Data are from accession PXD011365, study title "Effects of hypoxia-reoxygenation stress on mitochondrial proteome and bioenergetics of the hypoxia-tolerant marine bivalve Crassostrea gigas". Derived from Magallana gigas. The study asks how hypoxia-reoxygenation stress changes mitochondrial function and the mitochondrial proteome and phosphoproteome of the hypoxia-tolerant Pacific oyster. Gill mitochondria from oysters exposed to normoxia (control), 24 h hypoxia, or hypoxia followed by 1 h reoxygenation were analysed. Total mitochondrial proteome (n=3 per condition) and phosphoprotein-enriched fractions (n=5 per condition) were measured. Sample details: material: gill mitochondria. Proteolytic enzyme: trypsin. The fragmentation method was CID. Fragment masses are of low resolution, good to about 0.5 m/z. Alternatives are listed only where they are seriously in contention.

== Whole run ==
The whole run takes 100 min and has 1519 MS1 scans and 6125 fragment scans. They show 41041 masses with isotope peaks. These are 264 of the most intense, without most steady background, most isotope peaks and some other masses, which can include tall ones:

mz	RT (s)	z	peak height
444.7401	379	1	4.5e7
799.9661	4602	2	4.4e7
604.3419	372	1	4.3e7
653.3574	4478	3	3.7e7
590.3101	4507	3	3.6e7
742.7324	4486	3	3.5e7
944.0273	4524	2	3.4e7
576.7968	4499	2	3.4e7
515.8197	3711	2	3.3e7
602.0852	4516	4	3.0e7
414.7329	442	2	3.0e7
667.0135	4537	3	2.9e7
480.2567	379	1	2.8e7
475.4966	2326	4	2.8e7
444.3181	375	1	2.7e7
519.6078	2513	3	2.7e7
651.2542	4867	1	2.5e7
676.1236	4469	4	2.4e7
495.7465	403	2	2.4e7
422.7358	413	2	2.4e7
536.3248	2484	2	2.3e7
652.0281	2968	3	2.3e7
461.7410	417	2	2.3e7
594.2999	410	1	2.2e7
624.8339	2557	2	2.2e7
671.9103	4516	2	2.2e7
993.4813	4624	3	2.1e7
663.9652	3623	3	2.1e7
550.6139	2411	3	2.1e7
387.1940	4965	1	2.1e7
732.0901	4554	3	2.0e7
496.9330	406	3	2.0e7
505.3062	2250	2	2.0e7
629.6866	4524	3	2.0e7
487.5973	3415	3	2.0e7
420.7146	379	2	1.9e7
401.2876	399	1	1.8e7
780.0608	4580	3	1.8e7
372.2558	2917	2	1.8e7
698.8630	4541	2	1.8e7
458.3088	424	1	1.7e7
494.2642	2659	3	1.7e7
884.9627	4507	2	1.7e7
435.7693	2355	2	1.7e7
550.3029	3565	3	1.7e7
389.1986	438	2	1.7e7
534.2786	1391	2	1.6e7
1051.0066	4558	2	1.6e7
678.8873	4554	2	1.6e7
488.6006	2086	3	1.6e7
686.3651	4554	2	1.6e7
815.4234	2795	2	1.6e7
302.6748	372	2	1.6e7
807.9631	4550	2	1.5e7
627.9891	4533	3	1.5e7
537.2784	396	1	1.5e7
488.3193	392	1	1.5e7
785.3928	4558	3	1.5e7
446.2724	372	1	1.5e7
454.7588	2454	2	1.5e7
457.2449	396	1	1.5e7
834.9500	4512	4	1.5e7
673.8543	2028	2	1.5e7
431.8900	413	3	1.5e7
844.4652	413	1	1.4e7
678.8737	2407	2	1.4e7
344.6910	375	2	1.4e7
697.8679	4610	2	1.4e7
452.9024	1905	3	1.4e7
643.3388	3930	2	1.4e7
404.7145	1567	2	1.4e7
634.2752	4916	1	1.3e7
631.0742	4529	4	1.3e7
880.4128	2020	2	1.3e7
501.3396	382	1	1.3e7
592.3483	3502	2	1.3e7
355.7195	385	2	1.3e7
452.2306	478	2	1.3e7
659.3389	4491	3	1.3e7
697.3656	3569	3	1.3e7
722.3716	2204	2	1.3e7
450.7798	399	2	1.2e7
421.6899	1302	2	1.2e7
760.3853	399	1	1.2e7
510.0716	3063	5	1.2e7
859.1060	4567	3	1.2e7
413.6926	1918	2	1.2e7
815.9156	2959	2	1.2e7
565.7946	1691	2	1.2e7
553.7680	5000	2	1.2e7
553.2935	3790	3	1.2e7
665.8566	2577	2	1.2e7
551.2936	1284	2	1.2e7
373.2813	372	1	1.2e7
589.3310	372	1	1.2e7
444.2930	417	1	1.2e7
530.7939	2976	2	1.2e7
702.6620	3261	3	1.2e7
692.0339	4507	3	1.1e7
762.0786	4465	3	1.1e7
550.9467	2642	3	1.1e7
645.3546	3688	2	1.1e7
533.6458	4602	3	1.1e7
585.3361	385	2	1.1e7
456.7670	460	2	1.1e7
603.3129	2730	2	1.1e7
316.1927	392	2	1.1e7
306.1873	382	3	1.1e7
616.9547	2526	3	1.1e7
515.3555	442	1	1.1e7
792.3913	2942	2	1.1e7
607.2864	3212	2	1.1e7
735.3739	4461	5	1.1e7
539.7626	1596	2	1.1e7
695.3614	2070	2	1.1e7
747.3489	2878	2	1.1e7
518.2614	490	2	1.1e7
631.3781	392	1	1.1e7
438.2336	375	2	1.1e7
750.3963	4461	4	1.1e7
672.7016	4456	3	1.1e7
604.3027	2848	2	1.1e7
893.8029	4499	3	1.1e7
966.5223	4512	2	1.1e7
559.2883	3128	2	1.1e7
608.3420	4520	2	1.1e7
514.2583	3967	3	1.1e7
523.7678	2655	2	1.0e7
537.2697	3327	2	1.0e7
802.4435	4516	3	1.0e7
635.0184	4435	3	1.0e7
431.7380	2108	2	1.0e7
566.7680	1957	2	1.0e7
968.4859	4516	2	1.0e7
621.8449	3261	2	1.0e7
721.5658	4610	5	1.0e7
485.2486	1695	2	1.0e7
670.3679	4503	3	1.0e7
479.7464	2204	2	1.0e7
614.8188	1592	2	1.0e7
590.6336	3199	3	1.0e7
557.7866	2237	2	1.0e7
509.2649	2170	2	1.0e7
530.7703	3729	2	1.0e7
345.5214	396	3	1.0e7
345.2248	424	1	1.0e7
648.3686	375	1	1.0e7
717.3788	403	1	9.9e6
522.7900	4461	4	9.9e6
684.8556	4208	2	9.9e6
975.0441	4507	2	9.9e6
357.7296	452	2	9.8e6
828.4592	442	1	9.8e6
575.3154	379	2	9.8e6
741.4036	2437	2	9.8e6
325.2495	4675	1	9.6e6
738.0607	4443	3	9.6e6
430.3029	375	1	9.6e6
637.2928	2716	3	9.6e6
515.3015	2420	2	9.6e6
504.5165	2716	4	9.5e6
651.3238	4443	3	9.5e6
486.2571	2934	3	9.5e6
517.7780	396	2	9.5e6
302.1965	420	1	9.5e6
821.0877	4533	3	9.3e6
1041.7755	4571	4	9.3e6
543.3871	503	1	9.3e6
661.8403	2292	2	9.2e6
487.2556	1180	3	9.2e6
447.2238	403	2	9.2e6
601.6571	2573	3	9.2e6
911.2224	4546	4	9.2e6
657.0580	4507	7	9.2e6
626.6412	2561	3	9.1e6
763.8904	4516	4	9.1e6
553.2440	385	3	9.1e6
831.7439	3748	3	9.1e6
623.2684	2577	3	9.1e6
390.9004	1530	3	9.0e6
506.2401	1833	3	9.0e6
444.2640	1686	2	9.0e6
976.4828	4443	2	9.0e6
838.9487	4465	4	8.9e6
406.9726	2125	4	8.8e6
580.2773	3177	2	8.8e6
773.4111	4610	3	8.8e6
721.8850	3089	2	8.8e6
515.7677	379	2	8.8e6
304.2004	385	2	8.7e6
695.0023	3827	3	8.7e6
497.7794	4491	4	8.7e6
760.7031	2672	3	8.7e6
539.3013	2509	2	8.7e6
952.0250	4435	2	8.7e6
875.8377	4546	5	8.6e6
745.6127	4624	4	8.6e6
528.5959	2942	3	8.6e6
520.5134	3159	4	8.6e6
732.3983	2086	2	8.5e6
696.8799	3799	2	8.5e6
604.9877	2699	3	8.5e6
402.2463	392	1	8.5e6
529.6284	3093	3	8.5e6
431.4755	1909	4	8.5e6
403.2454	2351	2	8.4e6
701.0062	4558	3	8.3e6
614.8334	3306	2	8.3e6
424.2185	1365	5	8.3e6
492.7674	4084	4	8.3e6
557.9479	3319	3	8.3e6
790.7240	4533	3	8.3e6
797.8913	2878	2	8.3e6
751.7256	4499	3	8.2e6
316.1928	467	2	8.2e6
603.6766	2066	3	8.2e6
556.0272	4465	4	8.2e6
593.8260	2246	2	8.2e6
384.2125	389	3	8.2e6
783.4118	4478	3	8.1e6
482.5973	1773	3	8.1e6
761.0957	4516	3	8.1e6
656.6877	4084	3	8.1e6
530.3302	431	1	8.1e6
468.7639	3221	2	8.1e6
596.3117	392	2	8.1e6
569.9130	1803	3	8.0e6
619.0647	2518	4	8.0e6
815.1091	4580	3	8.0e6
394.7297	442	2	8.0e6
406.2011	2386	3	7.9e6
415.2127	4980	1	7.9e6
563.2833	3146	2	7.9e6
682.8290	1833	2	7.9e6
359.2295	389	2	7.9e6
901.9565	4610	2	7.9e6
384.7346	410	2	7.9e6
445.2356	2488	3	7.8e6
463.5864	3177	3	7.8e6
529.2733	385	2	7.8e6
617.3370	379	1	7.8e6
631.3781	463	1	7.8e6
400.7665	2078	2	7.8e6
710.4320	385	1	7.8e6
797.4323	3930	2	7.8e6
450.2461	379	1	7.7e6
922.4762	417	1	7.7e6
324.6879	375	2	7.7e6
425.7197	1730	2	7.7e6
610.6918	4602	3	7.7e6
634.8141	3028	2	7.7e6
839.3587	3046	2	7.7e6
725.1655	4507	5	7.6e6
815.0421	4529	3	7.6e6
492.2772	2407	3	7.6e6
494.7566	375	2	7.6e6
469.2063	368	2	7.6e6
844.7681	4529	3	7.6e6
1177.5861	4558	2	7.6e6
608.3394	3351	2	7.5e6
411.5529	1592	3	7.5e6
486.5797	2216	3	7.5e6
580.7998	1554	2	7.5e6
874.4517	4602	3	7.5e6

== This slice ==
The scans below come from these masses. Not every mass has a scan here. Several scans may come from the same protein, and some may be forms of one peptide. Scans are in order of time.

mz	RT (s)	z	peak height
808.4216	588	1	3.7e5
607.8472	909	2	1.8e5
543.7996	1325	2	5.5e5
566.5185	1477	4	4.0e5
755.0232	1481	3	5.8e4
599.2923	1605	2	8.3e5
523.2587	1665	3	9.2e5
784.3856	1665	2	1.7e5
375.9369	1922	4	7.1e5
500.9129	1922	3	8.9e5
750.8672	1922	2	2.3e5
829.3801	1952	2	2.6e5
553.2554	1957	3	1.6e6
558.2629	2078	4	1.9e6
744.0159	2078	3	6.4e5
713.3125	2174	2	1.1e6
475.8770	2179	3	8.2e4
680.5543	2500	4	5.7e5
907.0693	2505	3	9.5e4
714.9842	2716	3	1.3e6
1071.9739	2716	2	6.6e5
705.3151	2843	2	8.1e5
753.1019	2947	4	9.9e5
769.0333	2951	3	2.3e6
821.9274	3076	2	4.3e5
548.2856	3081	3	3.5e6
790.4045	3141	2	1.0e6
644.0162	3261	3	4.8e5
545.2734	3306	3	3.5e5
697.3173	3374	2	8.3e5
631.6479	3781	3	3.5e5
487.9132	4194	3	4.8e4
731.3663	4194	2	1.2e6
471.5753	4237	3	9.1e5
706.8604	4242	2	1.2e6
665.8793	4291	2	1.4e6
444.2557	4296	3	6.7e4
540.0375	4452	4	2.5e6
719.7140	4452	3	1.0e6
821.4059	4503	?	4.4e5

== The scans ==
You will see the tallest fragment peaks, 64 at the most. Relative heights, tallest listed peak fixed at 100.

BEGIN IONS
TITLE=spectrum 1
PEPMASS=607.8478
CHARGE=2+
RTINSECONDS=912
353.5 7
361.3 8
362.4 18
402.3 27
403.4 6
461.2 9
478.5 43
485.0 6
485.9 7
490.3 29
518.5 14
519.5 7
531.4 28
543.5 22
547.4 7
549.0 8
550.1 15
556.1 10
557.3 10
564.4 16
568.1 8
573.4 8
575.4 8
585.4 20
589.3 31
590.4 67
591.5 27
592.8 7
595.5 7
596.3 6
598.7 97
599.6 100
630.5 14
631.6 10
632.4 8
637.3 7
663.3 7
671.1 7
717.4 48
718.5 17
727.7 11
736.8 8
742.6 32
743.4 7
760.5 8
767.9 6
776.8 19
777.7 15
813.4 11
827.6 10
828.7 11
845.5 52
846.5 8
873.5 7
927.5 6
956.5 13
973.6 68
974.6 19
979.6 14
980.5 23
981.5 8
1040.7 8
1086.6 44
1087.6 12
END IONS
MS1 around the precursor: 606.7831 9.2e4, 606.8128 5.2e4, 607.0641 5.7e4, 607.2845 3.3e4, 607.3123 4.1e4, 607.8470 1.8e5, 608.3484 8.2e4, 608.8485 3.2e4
Ions assigned:
402.3: y_3 +NIR
531.4: y_4 +E
630.5: y_5 +V
717.4: y_6 +S
845.5: y_7 +Q
973.6: y_8 +Q
1086.6: y_9 +I
585.4: b_5
813.4: b_7 +VE
927.5: b_8 +N
1040.7: b_9 +I
956.5: y_8-NH3
598.7: precursor-H2O^2+
403.4: y_3 M+1
718.5: y_6 M+1
846.5: y_7 M+1
974.6: y_8 M+1
1087.6: y_9 M+1
ID: KIQQSVENIR
Estimated probability: 99%
Source protein: Puromycin-sensitive aminopeptidase (A0A8W8IJS1, Magallana gigas)

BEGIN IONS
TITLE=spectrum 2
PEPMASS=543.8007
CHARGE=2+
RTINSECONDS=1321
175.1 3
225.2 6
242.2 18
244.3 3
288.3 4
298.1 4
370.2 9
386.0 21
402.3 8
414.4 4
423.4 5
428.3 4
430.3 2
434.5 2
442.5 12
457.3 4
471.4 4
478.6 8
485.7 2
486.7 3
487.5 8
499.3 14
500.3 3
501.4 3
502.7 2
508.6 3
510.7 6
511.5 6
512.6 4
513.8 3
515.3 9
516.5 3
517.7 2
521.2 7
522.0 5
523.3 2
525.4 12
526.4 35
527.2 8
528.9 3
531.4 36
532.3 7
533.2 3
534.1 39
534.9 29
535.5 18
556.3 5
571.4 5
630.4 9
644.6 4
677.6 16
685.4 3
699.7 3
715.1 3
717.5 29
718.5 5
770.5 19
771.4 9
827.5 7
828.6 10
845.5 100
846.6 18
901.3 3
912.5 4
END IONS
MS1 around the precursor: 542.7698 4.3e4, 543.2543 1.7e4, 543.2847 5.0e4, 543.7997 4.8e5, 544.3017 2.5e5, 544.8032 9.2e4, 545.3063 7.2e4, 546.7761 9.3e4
Against scan 1, the neutral mass is about 128.09 Da lighter. Recurring here: that scan's y_3, y_4, y_5, y_6 and y_7. Shifted by that mass: scan 1's b_5 to 457.3 (b_4 here), b_7 to 685.4 (b_6 here), b_9 to 912.5 (b_8 here).
Ions assigned:
175.1: y_1 +R
288.3: y_2 +I
402.3: y_3 +N
531.4: y_4 +E
630.4: y_5 +V
717.5: y_6 +S
845.5: y_7 +Q
487.5: y_8^2+ +Q
242.2: b_2 +IQ
370.2: b_3 +Q
457.3: b_4 +S
685.4: b_6 +VE
912.5: b_8 +NI
827.5: y_7-H2O
828.6: y_7-NH3
225.2: b_2-NH3
534.9: precursor-H2O^2+
532.3: y_4 M+1
718.5: y_6 M+1
846.6: y_7 M+1
ID: IQQSVENIR
Estimated probability: 99%
Source protein: Puromycin-sensitive aminopeptidase (A0A8W8IJS1, Magallana gigas)

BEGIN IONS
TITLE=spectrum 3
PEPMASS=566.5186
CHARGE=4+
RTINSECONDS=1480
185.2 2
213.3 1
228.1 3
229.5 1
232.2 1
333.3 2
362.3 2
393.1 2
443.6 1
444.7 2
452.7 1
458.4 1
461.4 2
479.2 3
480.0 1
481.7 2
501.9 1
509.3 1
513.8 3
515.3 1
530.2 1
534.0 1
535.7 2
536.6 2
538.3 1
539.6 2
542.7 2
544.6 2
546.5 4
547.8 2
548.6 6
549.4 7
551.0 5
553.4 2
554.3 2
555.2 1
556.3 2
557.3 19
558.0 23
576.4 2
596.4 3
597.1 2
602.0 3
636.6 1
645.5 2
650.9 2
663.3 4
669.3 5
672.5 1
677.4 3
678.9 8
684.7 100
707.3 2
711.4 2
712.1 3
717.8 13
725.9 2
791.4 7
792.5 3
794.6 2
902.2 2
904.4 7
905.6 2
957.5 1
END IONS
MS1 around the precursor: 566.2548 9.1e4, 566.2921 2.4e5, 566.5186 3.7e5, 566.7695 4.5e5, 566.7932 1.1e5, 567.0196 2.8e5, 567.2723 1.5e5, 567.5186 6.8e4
Ions assigned:
596.4: y_10^2+
684.7: y_18^3+
717.8: y_19^3+ +V
461.4: b_4
558.0: b_5 +P
ID: IVTM(+15.99)PVKGTEYHDGM(+15.99)NPEGR
Estimated probability: 98%
Source protein: Transglutaminase-like domain-containing protein (A0A8W8K4D7, Magallana gigas)

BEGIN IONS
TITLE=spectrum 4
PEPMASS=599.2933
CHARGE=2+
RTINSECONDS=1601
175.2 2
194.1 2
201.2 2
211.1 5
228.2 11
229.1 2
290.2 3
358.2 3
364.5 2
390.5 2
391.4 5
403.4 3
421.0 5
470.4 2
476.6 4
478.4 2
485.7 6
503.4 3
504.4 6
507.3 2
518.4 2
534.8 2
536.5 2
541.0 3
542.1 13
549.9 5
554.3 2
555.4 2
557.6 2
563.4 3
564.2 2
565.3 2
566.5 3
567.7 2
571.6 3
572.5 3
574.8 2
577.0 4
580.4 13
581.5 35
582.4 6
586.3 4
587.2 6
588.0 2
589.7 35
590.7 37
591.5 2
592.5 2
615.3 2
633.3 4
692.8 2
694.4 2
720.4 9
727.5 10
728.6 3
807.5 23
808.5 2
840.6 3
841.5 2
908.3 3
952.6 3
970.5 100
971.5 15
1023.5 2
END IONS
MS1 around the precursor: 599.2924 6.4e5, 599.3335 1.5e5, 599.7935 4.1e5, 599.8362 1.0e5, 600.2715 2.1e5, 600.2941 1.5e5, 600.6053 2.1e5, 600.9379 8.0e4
Ions assigned:
175.2: y_1 +R
290.2: y_2 +D
403.4: y_3 +L
504.4: y_4 +T
633.3: y_5 +E
720.4: y_6 +S
807.5: y_7 +S
970.5: y_8 +Y
549.9: y_9^2+ +Q
228.2: b_2 +VQ
391.4: b_3 +Y
565.3: b_5 +SS
694.4: b_6 +E
1023.5: b_9 +TLD
615.3: y_5-H2O
211.1: b_2-NH3
590.7: precursor-H2O^2+
808.5: y_7 M+1
971.5: y_8 M+1
ID: VQYSSETLDR
Estimated probability: 99%
Source protein: Puromycin-sensitive aminopeptidase (A0A8W8IJS1, Magallana gigas)

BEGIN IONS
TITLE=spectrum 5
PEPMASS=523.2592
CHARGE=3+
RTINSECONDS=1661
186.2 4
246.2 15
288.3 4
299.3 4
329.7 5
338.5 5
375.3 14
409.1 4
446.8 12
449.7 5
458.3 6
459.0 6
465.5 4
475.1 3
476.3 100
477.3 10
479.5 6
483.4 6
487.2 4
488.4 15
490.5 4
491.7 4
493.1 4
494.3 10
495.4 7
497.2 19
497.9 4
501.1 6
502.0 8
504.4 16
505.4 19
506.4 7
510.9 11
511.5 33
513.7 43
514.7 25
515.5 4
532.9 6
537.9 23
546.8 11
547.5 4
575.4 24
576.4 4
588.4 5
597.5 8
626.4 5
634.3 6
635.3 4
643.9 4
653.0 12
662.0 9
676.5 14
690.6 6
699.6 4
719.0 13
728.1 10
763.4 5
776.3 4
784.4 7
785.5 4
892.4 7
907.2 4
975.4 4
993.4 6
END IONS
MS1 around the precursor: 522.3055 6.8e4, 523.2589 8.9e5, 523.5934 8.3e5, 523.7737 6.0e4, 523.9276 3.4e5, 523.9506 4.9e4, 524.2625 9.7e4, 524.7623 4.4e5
Ions assigned:
246.2: y_2 +AR
375.3: y_3 +E
476.3: y_4 +T
575.4: y_5 +V
288.3: y_5^2+
676.5: y_6 +T
699.6: y_12^2+
728.1: y_13^2+ +G
299.3: b_3 +LGK
634.3: b_6 +YGD
763.4: b_7 +E
892.4: b_8 +E
446.8: b_8^2+
497.2: b_9^2+ +T
546.8: b_10^2+ +V
597.5: b_11^2+ +T
662.0: b_12^2+ +E
719.0: y_13-H2O^2+
488.4: b_9-H2O^2+
537.9: b_10-H2O^2+
653.0: b_12-H2O^2+
477.3: y_4 M+1
576.4: y_5 M+1
ID: LGKYGDEETVTEAR
Estimated probability: 99%
Source protein: Puromycin-sensitive aminopeptidase (A0A8W8IJS1, Magallana gigas)

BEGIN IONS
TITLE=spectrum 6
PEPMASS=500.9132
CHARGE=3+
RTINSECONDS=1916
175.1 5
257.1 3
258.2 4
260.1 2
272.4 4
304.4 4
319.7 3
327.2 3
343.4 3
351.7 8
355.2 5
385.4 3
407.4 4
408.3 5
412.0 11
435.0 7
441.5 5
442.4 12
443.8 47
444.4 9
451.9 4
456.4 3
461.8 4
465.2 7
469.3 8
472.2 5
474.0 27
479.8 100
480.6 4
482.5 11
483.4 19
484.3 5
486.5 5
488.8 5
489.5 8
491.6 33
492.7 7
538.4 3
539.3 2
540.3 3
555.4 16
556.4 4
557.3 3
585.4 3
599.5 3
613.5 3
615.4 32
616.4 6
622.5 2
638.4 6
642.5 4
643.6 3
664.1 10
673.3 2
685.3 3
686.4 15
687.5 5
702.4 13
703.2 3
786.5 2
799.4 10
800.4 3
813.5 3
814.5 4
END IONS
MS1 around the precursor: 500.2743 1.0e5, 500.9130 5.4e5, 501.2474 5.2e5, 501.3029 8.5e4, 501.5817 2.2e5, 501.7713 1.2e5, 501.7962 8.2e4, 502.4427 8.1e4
Ions assigned:
175.1: y_1 +R
555.4: y_4 +NHE
702.4: y_5 +M(+15.99)
408.3: y_6^2+ +L
443.8: y_7^2+ +A
258.2: b_2 +TR
615.4: b_5 +IED
686.4: b_6 +A
799.4: b_7 +L
474.0: b_8^2+ +M(+15.99)
664.1: b_11^2+ +NHE
685.3: y_5-NH3
483.4: b_4-NH3
484.3: b_4-NH3 M+1
556.4: y_4 M+1
616.4: b_5 M+1
687.5: b_6 M+1
703.2: y_5 M+1
800.4: b_7 M+1
ID: TRIEDALM(+15.99)NHER
Estimated probability: 99%
Source protein: SH3 domain-containing protein (A0A8W8NMK0, Magallana gigas)

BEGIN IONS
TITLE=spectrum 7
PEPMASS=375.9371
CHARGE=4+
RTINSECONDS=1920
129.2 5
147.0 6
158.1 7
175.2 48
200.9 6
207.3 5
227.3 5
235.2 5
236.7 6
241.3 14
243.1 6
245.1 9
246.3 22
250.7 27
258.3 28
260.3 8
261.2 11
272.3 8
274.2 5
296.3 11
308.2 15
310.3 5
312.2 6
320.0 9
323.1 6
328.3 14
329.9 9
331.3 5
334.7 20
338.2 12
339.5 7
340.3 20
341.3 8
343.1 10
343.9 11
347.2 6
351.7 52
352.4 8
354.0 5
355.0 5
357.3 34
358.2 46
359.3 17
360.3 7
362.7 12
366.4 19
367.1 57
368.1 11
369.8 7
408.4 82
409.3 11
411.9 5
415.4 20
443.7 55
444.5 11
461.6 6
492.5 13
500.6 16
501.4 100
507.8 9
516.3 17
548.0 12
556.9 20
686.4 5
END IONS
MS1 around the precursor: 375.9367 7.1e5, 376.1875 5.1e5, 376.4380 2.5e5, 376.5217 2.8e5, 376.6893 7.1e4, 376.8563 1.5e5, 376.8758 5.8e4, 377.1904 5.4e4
The same neutral mass as scan 6, in a different charge state and at about the same time. Recurring here: that scan's b_2, b_6, y_1, y_6^2+ and y_7^2+.
Ions assigned:
175.2: y_1 +R
351.7: y_5^2+
408.4: y_6^2+ +L
443.7: y_7^2+ +A
501.4: y_8^2+ +D
415.4: y_10^3+ +IE
258.3: b_2 +TR
250.7: b_4^2+ +IE
308.2: b_5^2+ +D
686.4: b_6 +A
343.9: b_6^2+
241.3: b_2-NH3
334.7: y_8^3+ or b_6-H2O^2+
ID: TRIEDALM(+15.99)NHER
Estimated probability: 95%
Source protein: SH3 domain-containing protein (A0A8W8NMK0, Magallana gigas)

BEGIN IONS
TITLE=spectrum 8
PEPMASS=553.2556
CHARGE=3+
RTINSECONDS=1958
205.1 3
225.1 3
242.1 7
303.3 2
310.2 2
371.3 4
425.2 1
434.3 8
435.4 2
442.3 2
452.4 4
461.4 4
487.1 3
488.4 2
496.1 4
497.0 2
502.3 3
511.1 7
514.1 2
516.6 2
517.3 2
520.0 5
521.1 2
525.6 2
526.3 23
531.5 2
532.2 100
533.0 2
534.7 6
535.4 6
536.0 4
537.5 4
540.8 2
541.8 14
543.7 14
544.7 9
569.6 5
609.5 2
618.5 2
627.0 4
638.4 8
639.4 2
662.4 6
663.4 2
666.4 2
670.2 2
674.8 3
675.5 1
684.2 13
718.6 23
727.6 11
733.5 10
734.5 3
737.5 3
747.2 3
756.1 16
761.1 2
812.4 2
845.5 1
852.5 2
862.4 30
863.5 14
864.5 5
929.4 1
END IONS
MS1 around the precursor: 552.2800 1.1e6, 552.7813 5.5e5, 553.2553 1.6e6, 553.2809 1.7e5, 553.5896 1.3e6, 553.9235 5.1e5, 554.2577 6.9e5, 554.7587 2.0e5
Ions assigned:
537.5: y_4
638.4: y_5 +T
737.5: y_6 +V
569.6: y_9^2+ +RED
627.0: y_10^2+ +D
684.2: y_11^2+ +N
727.6: y_12^2+ +S
205.1: b_2 +M(+15.99)G
461.4: b_8^2+
718.6: y_12-H2O^2+
756.1: y_13^2+ or b_13^2+
639.4: y_5 M+1
ID: M(+15.99)GSNDREDVTNLYK
Estimated probability: 99%
Source protein: Transglutaminase-like domain-containing protein (A0A8W8K4D7, Magallana gigas)

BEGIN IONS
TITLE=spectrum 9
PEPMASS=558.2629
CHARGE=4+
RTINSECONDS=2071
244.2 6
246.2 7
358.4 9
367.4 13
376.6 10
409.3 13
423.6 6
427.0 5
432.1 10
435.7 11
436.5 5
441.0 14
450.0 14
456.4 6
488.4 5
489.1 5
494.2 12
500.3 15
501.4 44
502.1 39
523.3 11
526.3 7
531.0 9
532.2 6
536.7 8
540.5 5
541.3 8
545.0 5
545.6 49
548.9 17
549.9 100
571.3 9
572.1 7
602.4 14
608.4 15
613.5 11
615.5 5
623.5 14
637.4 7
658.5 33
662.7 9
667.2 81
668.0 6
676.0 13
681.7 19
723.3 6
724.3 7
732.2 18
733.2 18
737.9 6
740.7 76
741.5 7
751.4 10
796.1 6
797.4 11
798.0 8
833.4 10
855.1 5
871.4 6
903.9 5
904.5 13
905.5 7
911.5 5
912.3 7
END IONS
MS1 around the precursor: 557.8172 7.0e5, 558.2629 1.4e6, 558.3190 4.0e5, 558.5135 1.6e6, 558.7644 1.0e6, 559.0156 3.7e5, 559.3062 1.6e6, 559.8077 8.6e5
Ions assigned:
246.2: y_2 +AR
409.3: y_3 +Y
523.3: y_4 +N
637.4: y_5 +N
545.6: y_9^2+
667.2: y_11^2+ +SR
740.7: y_12^2+ +F
494.2: y_12^3+
681.7: y_16^3+
751.4: b_6
376.6: b_6^2+
450.0: b_7^2+ +F
571.3: b_9^2+ +SR
797.4: b_13^2+
911.5: b_15^2+ +NN
608.4: b_15^3+
623.5: y_10^2+ or b_5
ID: STRYDQFSRPPEENNYAR
Estimated probability: 99%
Source protein: SH3 domain-containing protein (A0A8W8NMK0, Magallana gigas)

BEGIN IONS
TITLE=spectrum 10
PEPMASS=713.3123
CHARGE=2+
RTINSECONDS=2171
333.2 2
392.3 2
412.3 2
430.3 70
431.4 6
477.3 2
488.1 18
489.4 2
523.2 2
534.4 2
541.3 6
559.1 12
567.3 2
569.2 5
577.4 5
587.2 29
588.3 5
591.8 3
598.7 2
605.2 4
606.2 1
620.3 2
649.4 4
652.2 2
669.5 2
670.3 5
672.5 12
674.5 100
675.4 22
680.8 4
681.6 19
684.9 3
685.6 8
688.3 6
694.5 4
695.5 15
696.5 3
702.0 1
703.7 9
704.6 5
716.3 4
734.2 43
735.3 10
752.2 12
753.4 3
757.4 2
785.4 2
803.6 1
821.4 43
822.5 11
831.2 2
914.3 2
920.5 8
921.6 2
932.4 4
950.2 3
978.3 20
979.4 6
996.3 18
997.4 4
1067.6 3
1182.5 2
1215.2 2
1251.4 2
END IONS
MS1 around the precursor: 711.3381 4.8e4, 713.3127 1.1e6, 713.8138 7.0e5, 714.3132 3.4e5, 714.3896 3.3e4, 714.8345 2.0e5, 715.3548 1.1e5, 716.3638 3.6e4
Ions assigned:
333.2: y_3 +SAR
430.3: y_4 +P
577.4: y_5 +F
674.5: y_6 +P
821.4: y_7 +M(+15.99)
920.5: y_8 +V
1067.6: y_9 +M(+15.99)
534.4: y_9^2+
591.8: y_10^2+ +D
605.2: b_6
752.2: b_7 +M(+15.99)
996.3: b_9 +PF
1251.4: b_12 +PSA
412.3: y_4-H2O
488.1: b_5-H2O
587.2: b_6-H2O
734.2: b_7-H2O
978.3: b_9-H2O
431.4: y_4 M+1
606.2: b_6 M+1
675.4: y_6 M+1
735.3: b_7-H2O M+1
753.4: b_7 M+1
822.5: y_7 M+1
921.6: y_8 M+1
997.4: b_9 M+1
ID: EGGDM(+15.99)VM(+15.99)PFPSAR
Estimated probability: 99%
Source protein: SH3 domain-containing protein (A0A8W8NMK0, Magallana gigas)

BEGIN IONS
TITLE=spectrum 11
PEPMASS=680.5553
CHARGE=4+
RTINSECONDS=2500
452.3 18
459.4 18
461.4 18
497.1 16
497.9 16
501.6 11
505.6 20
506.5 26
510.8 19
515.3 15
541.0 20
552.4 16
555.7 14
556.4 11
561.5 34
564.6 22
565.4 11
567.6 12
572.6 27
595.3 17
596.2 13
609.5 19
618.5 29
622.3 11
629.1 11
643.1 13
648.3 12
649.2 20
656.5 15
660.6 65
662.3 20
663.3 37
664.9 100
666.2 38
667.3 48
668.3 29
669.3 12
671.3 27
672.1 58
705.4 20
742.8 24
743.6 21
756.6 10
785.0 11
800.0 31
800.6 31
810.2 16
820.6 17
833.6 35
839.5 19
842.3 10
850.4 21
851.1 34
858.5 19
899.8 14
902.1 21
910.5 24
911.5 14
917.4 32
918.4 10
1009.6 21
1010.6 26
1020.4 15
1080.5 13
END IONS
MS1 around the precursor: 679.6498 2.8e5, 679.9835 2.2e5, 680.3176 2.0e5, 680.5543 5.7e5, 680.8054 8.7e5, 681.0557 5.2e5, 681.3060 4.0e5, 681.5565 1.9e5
Ions assigned:
648.3: y_5
705.4: y_6 +G
917.4: y_8 +PD
1080.5: y_9 +Y
742.8: y_12^2+ +LYK
800.0: y_13^2+ +N
850.4: y_14^2+ +T
461.4: b_8^2+
1020.4: b_9 +V
510.8: b_9^2+
618.5: b_11^2+ +TN
756.6: b_13^2+ +LY
902.1: b_15^2+ +KY
561.5: y_4 or b_10^2+
918.4: y_8 M+1
ID: M(+15.99)GSNDREDVTNLYKYPDGSEQER
Estimated probability: 99%
Source protein: Transglutaminase-like domain-containing protein (A0A8W8K4D7, Magallana gigas)

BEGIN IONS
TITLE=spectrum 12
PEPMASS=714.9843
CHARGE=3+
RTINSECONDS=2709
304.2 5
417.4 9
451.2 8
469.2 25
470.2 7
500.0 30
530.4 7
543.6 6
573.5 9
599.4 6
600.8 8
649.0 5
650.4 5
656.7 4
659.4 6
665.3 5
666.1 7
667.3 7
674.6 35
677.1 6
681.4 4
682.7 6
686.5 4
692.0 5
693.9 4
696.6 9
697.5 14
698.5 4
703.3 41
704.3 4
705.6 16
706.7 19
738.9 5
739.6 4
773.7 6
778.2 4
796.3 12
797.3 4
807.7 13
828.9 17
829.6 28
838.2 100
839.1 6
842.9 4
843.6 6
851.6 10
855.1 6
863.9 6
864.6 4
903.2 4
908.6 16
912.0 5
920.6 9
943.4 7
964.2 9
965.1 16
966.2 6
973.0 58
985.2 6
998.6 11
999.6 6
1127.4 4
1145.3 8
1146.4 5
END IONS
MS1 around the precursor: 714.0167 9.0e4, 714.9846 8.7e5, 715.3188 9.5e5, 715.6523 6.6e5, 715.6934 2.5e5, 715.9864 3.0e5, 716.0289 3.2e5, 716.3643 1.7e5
Ions assigned:
417.4: y_3 +LER
530.4: y_4 +I
659.4: y_5 +E
998.6: y_8 +PQN
500.0: y_8^2+
543.6: y_9^2+ +S
600.8: y_10^2+ +D
674.6: y_11^2+ +M(+15.99)
738.9: y_12^2+ +E
838.2: y_14^2+ +PT
469.2: b_4
667.3: b_6 +PT
796.3: b_7 +E
943.4: b_8 +M(+15.99)
1145.3: b_10 +DS
573.5: b_10^2+
807.7: b_14^2+
863.9: b_15^2+ +I
920.6: b_16^2+ +L
828.9: y_14-H2O^2+
451.2: b_4-H2O or y_7^2+
470.2: b_4 M+1
797.3: b_7 M+1
999.6: y_8 M+1
1146.4: b_10 M+1
ID: ASYM(+15.99)PTEM(+15.99)DSPQNEILER
Estimated probability: 99%
Source protein: SH3 domain-containing protein (A0A8W8NMK0, Magallana gigas)

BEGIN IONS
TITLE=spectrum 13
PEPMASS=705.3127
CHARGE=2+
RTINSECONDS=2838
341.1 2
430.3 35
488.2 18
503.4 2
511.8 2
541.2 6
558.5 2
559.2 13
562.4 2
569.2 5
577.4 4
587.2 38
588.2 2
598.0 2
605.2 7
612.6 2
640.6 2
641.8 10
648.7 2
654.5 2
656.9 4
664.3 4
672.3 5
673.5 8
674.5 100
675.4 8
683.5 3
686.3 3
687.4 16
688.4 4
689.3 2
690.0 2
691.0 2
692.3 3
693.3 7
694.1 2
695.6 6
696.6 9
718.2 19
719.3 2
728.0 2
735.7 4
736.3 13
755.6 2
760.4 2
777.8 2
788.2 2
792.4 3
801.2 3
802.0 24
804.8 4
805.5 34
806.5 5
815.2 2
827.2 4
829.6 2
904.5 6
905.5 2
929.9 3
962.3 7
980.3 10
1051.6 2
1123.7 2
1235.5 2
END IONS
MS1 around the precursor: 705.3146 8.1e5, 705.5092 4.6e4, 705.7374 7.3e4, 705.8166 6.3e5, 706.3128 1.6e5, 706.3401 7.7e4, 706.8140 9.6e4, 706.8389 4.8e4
Against scan 10, this peptide measures about 16.00 Da lighter. Shared peaks include scan 10's b_6, y_4, y_5 and y_6. Moved by the same mass: that scan's b_7 to 736.3, b_9 to 980.3, y_7 to 805.5, y_8 to 904.5.
Ions assigned:
430.3: y_4
577.4: y_5 +F
674.5: y_6 +P
805.5: y_7 +M
904.5: y_8 +V
605.2: b_6
736.3: b_7 +M
980.3: b_9 +PF
341.1: b_4-H2O
488.2: b_5-H2O
587.2: b_6-H2O
718.2: b_7-H2O
696.6: precursor-H2O^2+
588.2: b_6-H2O M+1
675.4: y_6 M+1
719.3: b_7-H2O M+1
806.5: y_7 M+1
905.5: y_8 M+1
ID: EGGDM(+15.99)VMPFPSAR
Estimated probability: 99%
Source protein: SH3 domain-containing protein (A0A8W8NMK0, Magallana gigas)

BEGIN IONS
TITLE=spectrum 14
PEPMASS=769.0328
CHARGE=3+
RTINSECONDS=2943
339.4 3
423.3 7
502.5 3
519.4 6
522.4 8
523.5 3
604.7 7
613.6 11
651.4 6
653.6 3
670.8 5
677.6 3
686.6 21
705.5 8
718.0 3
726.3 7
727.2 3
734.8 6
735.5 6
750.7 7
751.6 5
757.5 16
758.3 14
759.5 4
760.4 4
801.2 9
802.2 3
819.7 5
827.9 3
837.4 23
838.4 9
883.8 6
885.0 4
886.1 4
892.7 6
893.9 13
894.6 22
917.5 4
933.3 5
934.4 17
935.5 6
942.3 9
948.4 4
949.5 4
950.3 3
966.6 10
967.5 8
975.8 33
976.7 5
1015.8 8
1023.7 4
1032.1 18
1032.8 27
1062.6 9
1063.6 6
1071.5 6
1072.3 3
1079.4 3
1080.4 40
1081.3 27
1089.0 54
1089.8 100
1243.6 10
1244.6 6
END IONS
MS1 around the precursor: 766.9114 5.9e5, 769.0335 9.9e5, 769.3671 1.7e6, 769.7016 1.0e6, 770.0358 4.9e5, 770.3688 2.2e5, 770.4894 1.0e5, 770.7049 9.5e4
Ions assigned: none
ID: not identified

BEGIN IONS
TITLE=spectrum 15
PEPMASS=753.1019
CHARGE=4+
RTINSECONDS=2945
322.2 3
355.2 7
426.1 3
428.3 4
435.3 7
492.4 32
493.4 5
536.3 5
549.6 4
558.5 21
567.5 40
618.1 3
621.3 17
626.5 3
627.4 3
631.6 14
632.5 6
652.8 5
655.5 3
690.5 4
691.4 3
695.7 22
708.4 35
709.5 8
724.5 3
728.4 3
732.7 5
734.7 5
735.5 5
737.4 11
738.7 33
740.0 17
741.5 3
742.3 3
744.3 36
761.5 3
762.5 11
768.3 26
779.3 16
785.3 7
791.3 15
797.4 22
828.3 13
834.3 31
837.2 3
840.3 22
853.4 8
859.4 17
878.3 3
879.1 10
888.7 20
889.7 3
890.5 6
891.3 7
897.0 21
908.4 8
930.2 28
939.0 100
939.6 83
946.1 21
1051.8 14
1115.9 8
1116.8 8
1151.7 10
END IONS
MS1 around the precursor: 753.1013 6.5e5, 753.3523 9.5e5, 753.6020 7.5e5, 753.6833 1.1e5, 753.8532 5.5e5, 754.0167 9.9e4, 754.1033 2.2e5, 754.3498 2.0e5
Ions assigned:
322.2: y_2 +M(+15.99)R
435.3: y_3 +I
492.4: y_4 +G
621.3: y_5 +E
708.4: y_6 +S
908.4: y_8 +EA
567.5: y_10^2+ +PQ
879.1: y_16^2+
724.5: b_6
627.4: b_11^2+
888.7: b_16^2+
939.0: b_17^2+ +T
1051.8: b_19^2+ +PQ
1115.9: b_20^2+ +E
1151.7: b_21^2+ +A
768.3: b_21^3+
797.4: b_22^3+ +S
840.3: b_23^3+ +E
859.4: b_24^3+ +G
897.0: b_25^3+ +I
930.2: b_17-H2O^2+
779.3: y_7 or y_14^2+
853.4: b_15^2+ or b_24-H2O^3+
946.1: b_26^3+ or y_26-H2O^3+
493.4: y_4 M+1
709.5: y_6 M+1
ID: RLDLPEGNDGWQAHDATPQEASEGIM(+15.99)R
Estimated probability: 99%
Source protein: a variant or close relative of Transglutaminase-like domain-containing protein (A0A8W8K4D7, Magallana gigas)

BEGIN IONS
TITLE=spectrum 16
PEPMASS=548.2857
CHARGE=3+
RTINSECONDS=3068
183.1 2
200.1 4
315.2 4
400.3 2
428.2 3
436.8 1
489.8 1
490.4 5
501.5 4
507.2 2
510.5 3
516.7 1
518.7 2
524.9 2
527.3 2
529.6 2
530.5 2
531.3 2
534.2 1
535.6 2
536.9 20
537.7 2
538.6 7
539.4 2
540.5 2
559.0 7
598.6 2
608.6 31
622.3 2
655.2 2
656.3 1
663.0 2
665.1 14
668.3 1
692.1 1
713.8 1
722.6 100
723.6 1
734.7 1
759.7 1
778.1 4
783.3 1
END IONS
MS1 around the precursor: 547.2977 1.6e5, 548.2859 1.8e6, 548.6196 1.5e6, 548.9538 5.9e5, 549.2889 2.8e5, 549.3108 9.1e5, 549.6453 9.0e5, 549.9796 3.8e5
Ions assigned:
501.5: y_9^2+
559.0: y_10^2+ +D
608.6: y_11^2+ +V
665.1: y_12^2+ +I
722.6: y_13^2+ +D
524.9: y_14^3+ +Q
200.1: b_2 +AQ
315.2: b_3 +D
428.2: b_4 +I
183.1: b_2-NH3
ID: AQDIVDEIQAAKEGR
Estimated probability: 99%
Source protein: SH3 domain-containing protein (A0A8W8NMK0, Magallana gigas)

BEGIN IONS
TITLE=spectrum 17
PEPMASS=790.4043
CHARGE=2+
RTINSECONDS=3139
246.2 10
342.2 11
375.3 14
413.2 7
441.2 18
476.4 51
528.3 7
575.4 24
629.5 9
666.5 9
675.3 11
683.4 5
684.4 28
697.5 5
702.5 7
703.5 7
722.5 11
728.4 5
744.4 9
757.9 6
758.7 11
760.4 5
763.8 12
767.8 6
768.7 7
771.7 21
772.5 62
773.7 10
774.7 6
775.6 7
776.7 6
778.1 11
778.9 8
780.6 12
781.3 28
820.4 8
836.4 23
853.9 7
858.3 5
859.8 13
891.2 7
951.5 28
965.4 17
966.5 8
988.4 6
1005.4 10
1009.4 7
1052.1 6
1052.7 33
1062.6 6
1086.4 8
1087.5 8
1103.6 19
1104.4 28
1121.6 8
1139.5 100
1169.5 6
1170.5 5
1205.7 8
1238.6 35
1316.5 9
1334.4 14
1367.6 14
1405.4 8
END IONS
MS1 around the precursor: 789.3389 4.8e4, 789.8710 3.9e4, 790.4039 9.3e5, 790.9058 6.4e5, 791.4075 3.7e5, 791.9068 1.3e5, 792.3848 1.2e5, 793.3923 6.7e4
Ions assigned:
246.2: y_2 +AR
375.3: y_3 +E
476.4: y_4 +T
575.4: y_5 +V
722.5: y_6 +F
836.4: y_7 +N
951.5: y_8 +D
1052.7: y_9 +T
1139.5: y_10 +S
1238.6: y_11 +V
1367.6: y_12 +E
684.4: y_12^2+
342.2: b_3 +LVE
441.2: b_4 +V
528.3: b_5 +S
629.5: b_6 +T
744.4: b_7 +D
858.3: b_8 +N
1005.4: b_9 +F
1104.4: b_10 +V
1205.7: b_11 +T
1334.4: b_12 +E
1121.6: y_10-H2O
675.3: y_12-H2O^2+
988.4: b_9-NH3
1086.4: b_10-H2O
1087.5: b_10-NH3
413.2: a_4
781.3: precursor-H2O^2+
ID: LVEVSTDNFVTEAR
Estimated probability: 99%
Source protein: Puromycin-sensitive aminopeptidase (A0A8W8IJS1, Magallana gigas)

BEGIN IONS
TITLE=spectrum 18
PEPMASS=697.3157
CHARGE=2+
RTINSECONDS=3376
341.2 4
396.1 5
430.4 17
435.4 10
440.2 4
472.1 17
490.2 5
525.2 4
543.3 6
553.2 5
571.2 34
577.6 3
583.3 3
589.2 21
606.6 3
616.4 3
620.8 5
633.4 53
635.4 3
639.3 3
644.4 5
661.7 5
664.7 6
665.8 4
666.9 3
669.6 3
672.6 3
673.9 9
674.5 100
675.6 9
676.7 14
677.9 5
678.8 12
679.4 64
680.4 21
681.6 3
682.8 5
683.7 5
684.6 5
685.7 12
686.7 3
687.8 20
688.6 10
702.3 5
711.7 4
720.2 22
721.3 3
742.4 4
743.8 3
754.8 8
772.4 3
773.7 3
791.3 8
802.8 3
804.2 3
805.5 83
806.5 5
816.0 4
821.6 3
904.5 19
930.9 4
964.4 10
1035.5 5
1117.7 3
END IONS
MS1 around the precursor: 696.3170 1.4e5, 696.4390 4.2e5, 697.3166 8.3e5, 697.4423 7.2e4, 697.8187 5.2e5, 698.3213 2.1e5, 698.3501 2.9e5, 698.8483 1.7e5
Relative to scan 13, this peptide measures about 15.99 Da lighter. Recurring here: scan 13's y_4, y_6, y_7 and y_8. Shifted by that mass: that scan's b_6 to 589.2, b_7 to 720.2, b_9 to 964.4.
Ions assigned:
430.4: y_4
674.5: y_6 +PF
805.5: y_7 +M
904.5: y_8 +V
1035.5: y_9 +M
490.2: b_5
589.2: b_6 +V
720.2: b_7 +M
964.4: b_9 +PF
341.2: b_4-H2O
472.1: b_5-H2O
571.2: b_6-H2O
702.3: b_7-H2O
675.6: y_6 M+1
721.3: b_7 M+1
806.5: y_7 M+1
ID: EGGDMVMPFPSAR
Estimated probability: 99%
Source protein: SH3 domain-containing protein (A0A8W8NMK0, Magallana gigas)

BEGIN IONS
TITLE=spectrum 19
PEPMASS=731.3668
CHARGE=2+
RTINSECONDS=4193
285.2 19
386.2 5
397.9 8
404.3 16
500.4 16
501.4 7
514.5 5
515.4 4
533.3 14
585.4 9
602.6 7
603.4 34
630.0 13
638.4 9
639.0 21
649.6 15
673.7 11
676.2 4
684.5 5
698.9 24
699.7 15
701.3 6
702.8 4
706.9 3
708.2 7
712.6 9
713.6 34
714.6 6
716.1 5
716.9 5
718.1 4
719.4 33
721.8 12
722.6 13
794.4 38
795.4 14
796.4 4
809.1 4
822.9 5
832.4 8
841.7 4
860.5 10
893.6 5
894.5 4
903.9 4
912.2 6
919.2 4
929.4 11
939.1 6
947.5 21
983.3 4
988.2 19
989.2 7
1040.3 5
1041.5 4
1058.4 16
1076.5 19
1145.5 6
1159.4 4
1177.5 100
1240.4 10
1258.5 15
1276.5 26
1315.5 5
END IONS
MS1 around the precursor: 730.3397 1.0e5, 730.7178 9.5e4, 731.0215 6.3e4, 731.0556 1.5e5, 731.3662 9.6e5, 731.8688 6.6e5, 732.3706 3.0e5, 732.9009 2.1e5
Ions assigned:
404.3: y_4
533.3: y_5 +E
719.4: y_6 +W
832.4: y_7 +L
947.5: y_8 +D
1076.5: y_9 +E
1177.5: y_10 +T
1276.5: y_11 +V
639.0: y_11^2+
285.2: b_3 +NAV
929.4: b_8
1058.4: b_9 +E
1145.5: b_10 +S
1258.5: b_11 +L
1315.5: b_12 +G
701.3: y_6-H2O
1159.4: y_10-H2O
630.0: y_11-H2O^2+ or b_6
722.6: precursor-H2O^2+
ID: NAVTEDLWESLGK
Estimated probability: 99%
Source protein: Puromycin-sensitive aminopeptidase (A0A8W8IJS1, Magallana gigas)

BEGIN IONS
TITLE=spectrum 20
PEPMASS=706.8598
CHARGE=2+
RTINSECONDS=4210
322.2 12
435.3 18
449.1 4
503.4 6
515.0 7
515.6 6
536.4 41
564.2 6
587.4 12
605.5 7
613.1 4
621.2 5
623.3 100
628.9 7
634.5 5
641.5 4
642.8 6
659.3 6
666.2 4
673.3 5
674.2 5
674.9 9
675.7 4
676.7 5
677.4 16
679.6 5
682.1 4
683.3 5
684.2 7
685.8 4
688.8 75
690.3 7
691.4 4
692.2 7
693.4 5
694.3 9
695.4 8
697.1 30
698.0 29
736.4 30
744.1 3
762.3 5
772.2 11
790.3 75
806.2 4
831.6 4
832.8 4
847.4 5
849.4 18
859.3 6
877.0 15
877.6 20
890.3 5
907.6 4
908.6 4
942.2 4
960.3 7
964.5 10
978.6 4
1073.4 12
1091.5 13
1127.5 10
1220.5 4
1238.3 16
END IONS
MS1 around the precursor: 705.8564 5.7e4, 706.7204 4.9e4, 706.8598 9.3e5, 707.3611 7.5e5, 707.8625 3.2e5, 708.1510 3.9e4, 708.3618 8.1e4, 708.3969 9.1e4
Ions assigned:
322.2: y_2 +M(+15.99)R
435.3: y_3 +L
536.4: y_4 +T
623.3: y_5 +S
736.4: y_6 +L
849.4: y_7 +L
964.5: y_8 +D
1127.5: y_9 +Y
628.9: y_10^2+ +E
449.1: b_4
564.2: b_5 +D
677.4: b_6 +L
790.3: b_7 +L
877.6: b_8 +S
978.6: b_9 +T
1091.5: b_10 +L
605.5: y_5-H2O
831.6: y_7-H2O
659.3: b_6-H2O
772.2: b_7-H2O
859.3: b_8-H2O
960.3: b_9-H2O
1073.4: b_10-H2O
1220.5: b_11-H2O
ID: GVEYDLLSTLM(+15.99)R
Estimated probability: 99%
Source protein: Uncharacterized protein (A0A8W8KZA3, Magallana gigas)

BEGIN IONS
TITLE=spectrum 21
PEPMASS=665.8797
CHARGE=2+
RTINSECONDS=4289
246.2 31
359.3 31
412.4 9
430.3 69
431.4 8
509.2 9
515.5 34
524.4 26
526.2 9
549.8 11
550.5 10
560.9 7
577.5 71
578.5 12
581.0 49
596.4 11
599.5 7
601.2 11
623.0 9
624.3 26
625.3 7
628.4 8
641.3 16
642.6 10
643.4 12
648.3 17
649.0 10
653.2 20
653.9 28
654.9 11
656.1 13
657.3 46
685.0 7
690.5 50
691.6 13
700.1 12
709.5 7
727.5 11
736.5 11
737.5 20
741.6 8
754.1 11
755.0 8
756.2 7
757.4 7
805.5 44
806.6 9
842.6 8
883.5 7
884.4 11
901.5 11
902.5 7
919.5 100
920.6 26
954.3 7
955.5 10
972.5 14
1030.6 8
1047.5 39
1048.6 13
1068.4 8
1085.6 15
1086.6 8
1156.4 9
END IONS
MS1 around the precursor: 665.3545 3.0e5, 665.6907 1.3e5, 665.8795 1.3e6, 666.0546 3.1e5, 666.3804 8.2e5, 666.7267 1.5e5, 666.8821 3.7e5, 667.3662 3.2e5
Ions assigned:
246.2: y_2 +AR
359.3: y_3 +L
430.3: y_4 +A
577.5: y_5 +F
690.5: y_6 +L
805.5: y_7 +D
919.5: y_8 +N
1047.5: y_9 +Q
524.4: y_9^2+
581.0: y_10^2+ +L
526.2: b_5
641.3: b_6 +D
901.5: b_8 +LF
972.5: b_9 +A
1085.6: b_10 +L
1030.6: y_9-NH3
515.5: y_9-H2O^2+
509.2: b_5-NH3
624.3: b_6-NH3
736.5: b_7-H2O
737.5: b_7-NH3
883.5: b_8-H2O
884.4: b_8-NH3
955.5: b_9-NH3
657.3: precursor-H2O^2+
431.4: y_4 M+1
578.5: y_5 M+1
625.3: b_6-NH3 M+1
691.6: y_6 M+1
806.6: y_7 M+1
920.6: y_8 M+1
1048.6: y_9 M+1
1086.6: b_10 M+1
ID: LGLQNDLFALAR
Estimated probability: 99%
Source protein: Puromycin-sensitive aminopeptidase (A0A8W8IJS1, Magallana gigas)

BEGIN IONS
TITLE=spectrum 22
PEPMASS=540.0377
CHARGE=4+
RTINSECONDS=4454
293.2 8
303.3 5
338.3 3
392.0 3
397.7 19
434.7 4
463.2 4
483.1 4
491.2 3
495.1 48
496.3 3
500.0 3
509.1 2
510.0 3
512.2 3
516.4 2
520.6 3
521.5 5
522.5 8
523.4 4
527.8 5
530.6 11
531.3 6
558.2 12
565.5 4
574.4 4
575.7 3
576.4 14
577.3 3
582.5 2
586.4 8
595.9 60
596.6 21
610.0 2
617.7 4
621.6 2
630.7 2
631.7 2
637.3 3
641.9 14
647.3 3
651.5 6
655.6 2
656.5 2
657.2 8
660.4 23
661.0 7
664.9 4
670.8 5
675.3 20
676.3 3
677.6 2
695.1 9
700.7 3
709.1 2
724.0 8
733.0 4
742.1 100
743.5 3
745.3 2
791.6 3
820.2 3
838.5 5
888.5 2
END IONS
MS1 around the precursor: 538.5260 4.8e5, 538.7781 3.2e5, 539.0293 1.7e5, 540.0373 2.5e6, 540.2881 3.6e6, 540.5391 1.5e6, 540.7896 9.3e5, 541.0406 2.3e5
Ions assigned:
303.3: y_2 +KR
595.9: y_10^2+
397.7: y_10^3+
660.4: y_11^2+ +E
742.1: y_12^2+ +Y
495.1: y_12^3+
641.9: y_16^3+
463.2: b_4
576.4: b_5 +L
838.5: b_7 +VY
558.2: b_5-H2O
657.2: b_6-H2O
675.3: b_6 or b_12^2+
577.3: b_5 M+1
ID: FSLDLVYEPTAIFKDDKR
Estimated probability: 99%
Source protein: SH3 domain-containing protein (A0A8W8NMK0, Magallana gigas)

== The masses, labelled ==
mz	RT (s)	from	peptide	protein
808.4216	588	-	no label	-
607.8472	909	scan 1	KIQQSVENIR	Puromycin-sensitive aminopeptidase (A0A8W8IJS1)
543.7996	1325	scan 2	IQQSVENIR	Puromycin-sensitive aminopeptidase (A0A8W8IJS1)
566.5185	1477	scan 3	IVTM(+15.99)PVKGTEYHDGM(+15.99)NPEGR	Transglutaminase-like domain-containing protein (A0A8W8K4D7)
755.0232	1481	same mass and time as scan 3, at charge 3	IVTM(+15.99)PVKGTEYHDGM(+15.99)NPEGR	Transglutaminase-like domain-containing protein (A0A8W8K4D7)
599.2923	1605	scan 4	VQYSSETLDR	Puromycin-sensitive aminopeptidase (A0A8W8IJS1)
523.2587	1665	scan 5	LGKYGDEETVTEAR	Puromycin-sensitive aminopeptidase (A0A8W8IJS1)
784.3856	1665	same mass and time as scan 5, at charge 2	LGKYGDEETVTEAR	Puromycin-sensitive aminopeptidase (A0A8W8IJS1)
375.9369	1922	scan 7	TRIEDALM(+15.99)NHER	SH3 domain-containing protein (A0A8W8NMK0)
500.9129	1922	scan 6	TRIEDALM(+15.99)NHER	SH3 domain-containing protein (A0A8W8NMK0)
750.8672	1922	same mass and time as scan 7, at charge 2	TRIEDALM(+15.99)NHER	SH3 domain-containing protein (A0A8W8NMK0)
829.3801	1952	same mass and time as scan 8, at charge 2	M(+15.99)GSNDREDVTNLYK	Transglutaminase-like domain-containing protein (A0A8W8K4D7)
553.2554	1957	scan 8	M(+15.99)GSNDREDVTNLYK	Transglutaminase-like domain-containing protein (A0A8W8K4D7)
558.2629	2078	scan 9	STRYDQFSRPPEENNYAR	SH3 domain-containing protein (A0A8W8NMK0)
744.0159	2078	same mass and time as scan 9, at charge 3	STRYDQFSRPPEENNYAR	SH3 domain-containing protein (A0A8W8NMK0)
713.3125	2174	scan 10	EGGDM(+15.99)VM(+15.99)PFPSAR	SH3 domain-containing protein (A0A8W8NMK0)
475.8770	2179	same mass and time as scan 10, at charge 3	EGGDM(+15.99)VM(+15.99)PFPSAR	SH3 domain-containing protein (A0A8W8NMK0)
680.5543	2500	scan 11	M(+15.99)GSNDREDVTNLYKYPDGSEQER	Transglutaminase-like domain-containing protein (A0A8W8K4D7)
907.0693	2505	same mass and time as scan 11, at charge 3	M(+15.99)GSNDREDVTNLYKYPDGSEQER	Transglutaminase-like domain-containing protein (A0A8W8K4D7)
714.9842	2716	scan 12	ASYM(+15.99)PTEM(+15.99)DSPQNEILER	SH3 domain-containing protein (A0A8W8NMK0)
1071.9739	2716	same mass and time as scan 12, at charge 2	ASYM(+15.99)PTEM(+15.99)DSPQNEILER	SH3 domain-containing protein (A0A8W8NMK0)
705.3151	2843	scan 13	EGGDM(+15.99)VMPFPSAR	SH3 domain-containing protein (A0A8W8NMK0)
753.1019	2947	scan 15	RLDLPEGNDGWQAHDATPQEASEGIM(+15.99)R	a variant or close relative of Transglutaminase-like domain-containing protein (A0A8W8K4D7)
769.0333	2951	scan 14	no label	-
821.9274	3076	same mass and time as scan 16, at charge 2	AQDIVDEIQAAKEGR	SH3 domain-containing protein (A0A8W8NMK0)
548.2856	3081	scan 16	AQDIVDEIQAAKEGR	SH3 domain-containing protein (A0A8W8NMK0)
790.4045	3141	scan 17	LVEVSTDNFVTEAR	Puromycin-sensitive aminopeptidase (A0A8W8IJS1)
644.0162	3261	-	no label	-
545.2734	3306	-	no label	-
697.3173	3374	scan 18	EGGDMVMPFPSAR	SH3 domain-containing protein (A0A8W8NMK0)
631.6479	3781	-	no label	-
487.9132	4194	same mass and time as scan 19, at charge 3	NAVTEDLWESLGK	Puromycin-sensitive aminopeptidase (A0A8W8IJS1)
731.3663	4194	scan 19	NAVTEDLWESLGK	Puromycin-sensitive aminopeptidase (A0A8W8IJS1)
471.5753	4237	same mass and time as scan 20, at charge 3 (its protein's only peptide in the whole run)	GVEYDLLSTLM(+15.99)R	Uncharacterized protein (A0A8W8KZA3) (rests on one peptide)
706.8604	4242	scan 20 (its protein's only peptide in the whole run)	GVEYDLLSTLM(+15.99)R	Uncharacterized protein (A0A8W8KZA3) (rests on one peptide)
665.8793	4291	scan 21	LGLQNDLFALAR	Puromycin-sensitive aminopeptidase (A0A8W8IJS1)
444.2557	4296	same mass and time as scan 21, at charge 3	LGLQNDLFALAR	Puromycin-sensitive aminopeptidase (A0A8W8IJS1)
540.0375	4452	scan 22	FSLDLVYEPTAIFKDDKR	SH3 domain-containing protein (A0A8W8NMK0)
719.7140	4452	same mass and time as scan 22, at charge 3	FSLDLVYEPTAIFKDDKR	SH3 domain-containing protein (A0A8W8NMK0)
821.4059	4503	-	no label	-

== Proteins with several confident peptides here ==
- Scans 1, 2, 4, 5, 17, 19 and 21: 7 peptides of Puromycin-sensitive aminopeptidase (A0A8W8IJS1, Magallana gigas). These scans cover residues 495-507, 614-623, 639-650, 736-749, 873-886 and 905-914 of its 1145 residues.
- Scans 3, 8, 11 and 15: 4 peptides of Transglutaminase-like domain-containing protein (A0A8W8K4D7, Magallana gigas) or of its close relatives.
- Scans 6, 7, 9, 10, 12, 13, 16, 18 and 22: 6 peptides of SH3 domain-containing protein (A0A8W8NMK0, Magallana gigas). These scans cover residues 128-145, 203-217, 298-315, 512-523, 537-549 and 559-576 of its 1032 residues.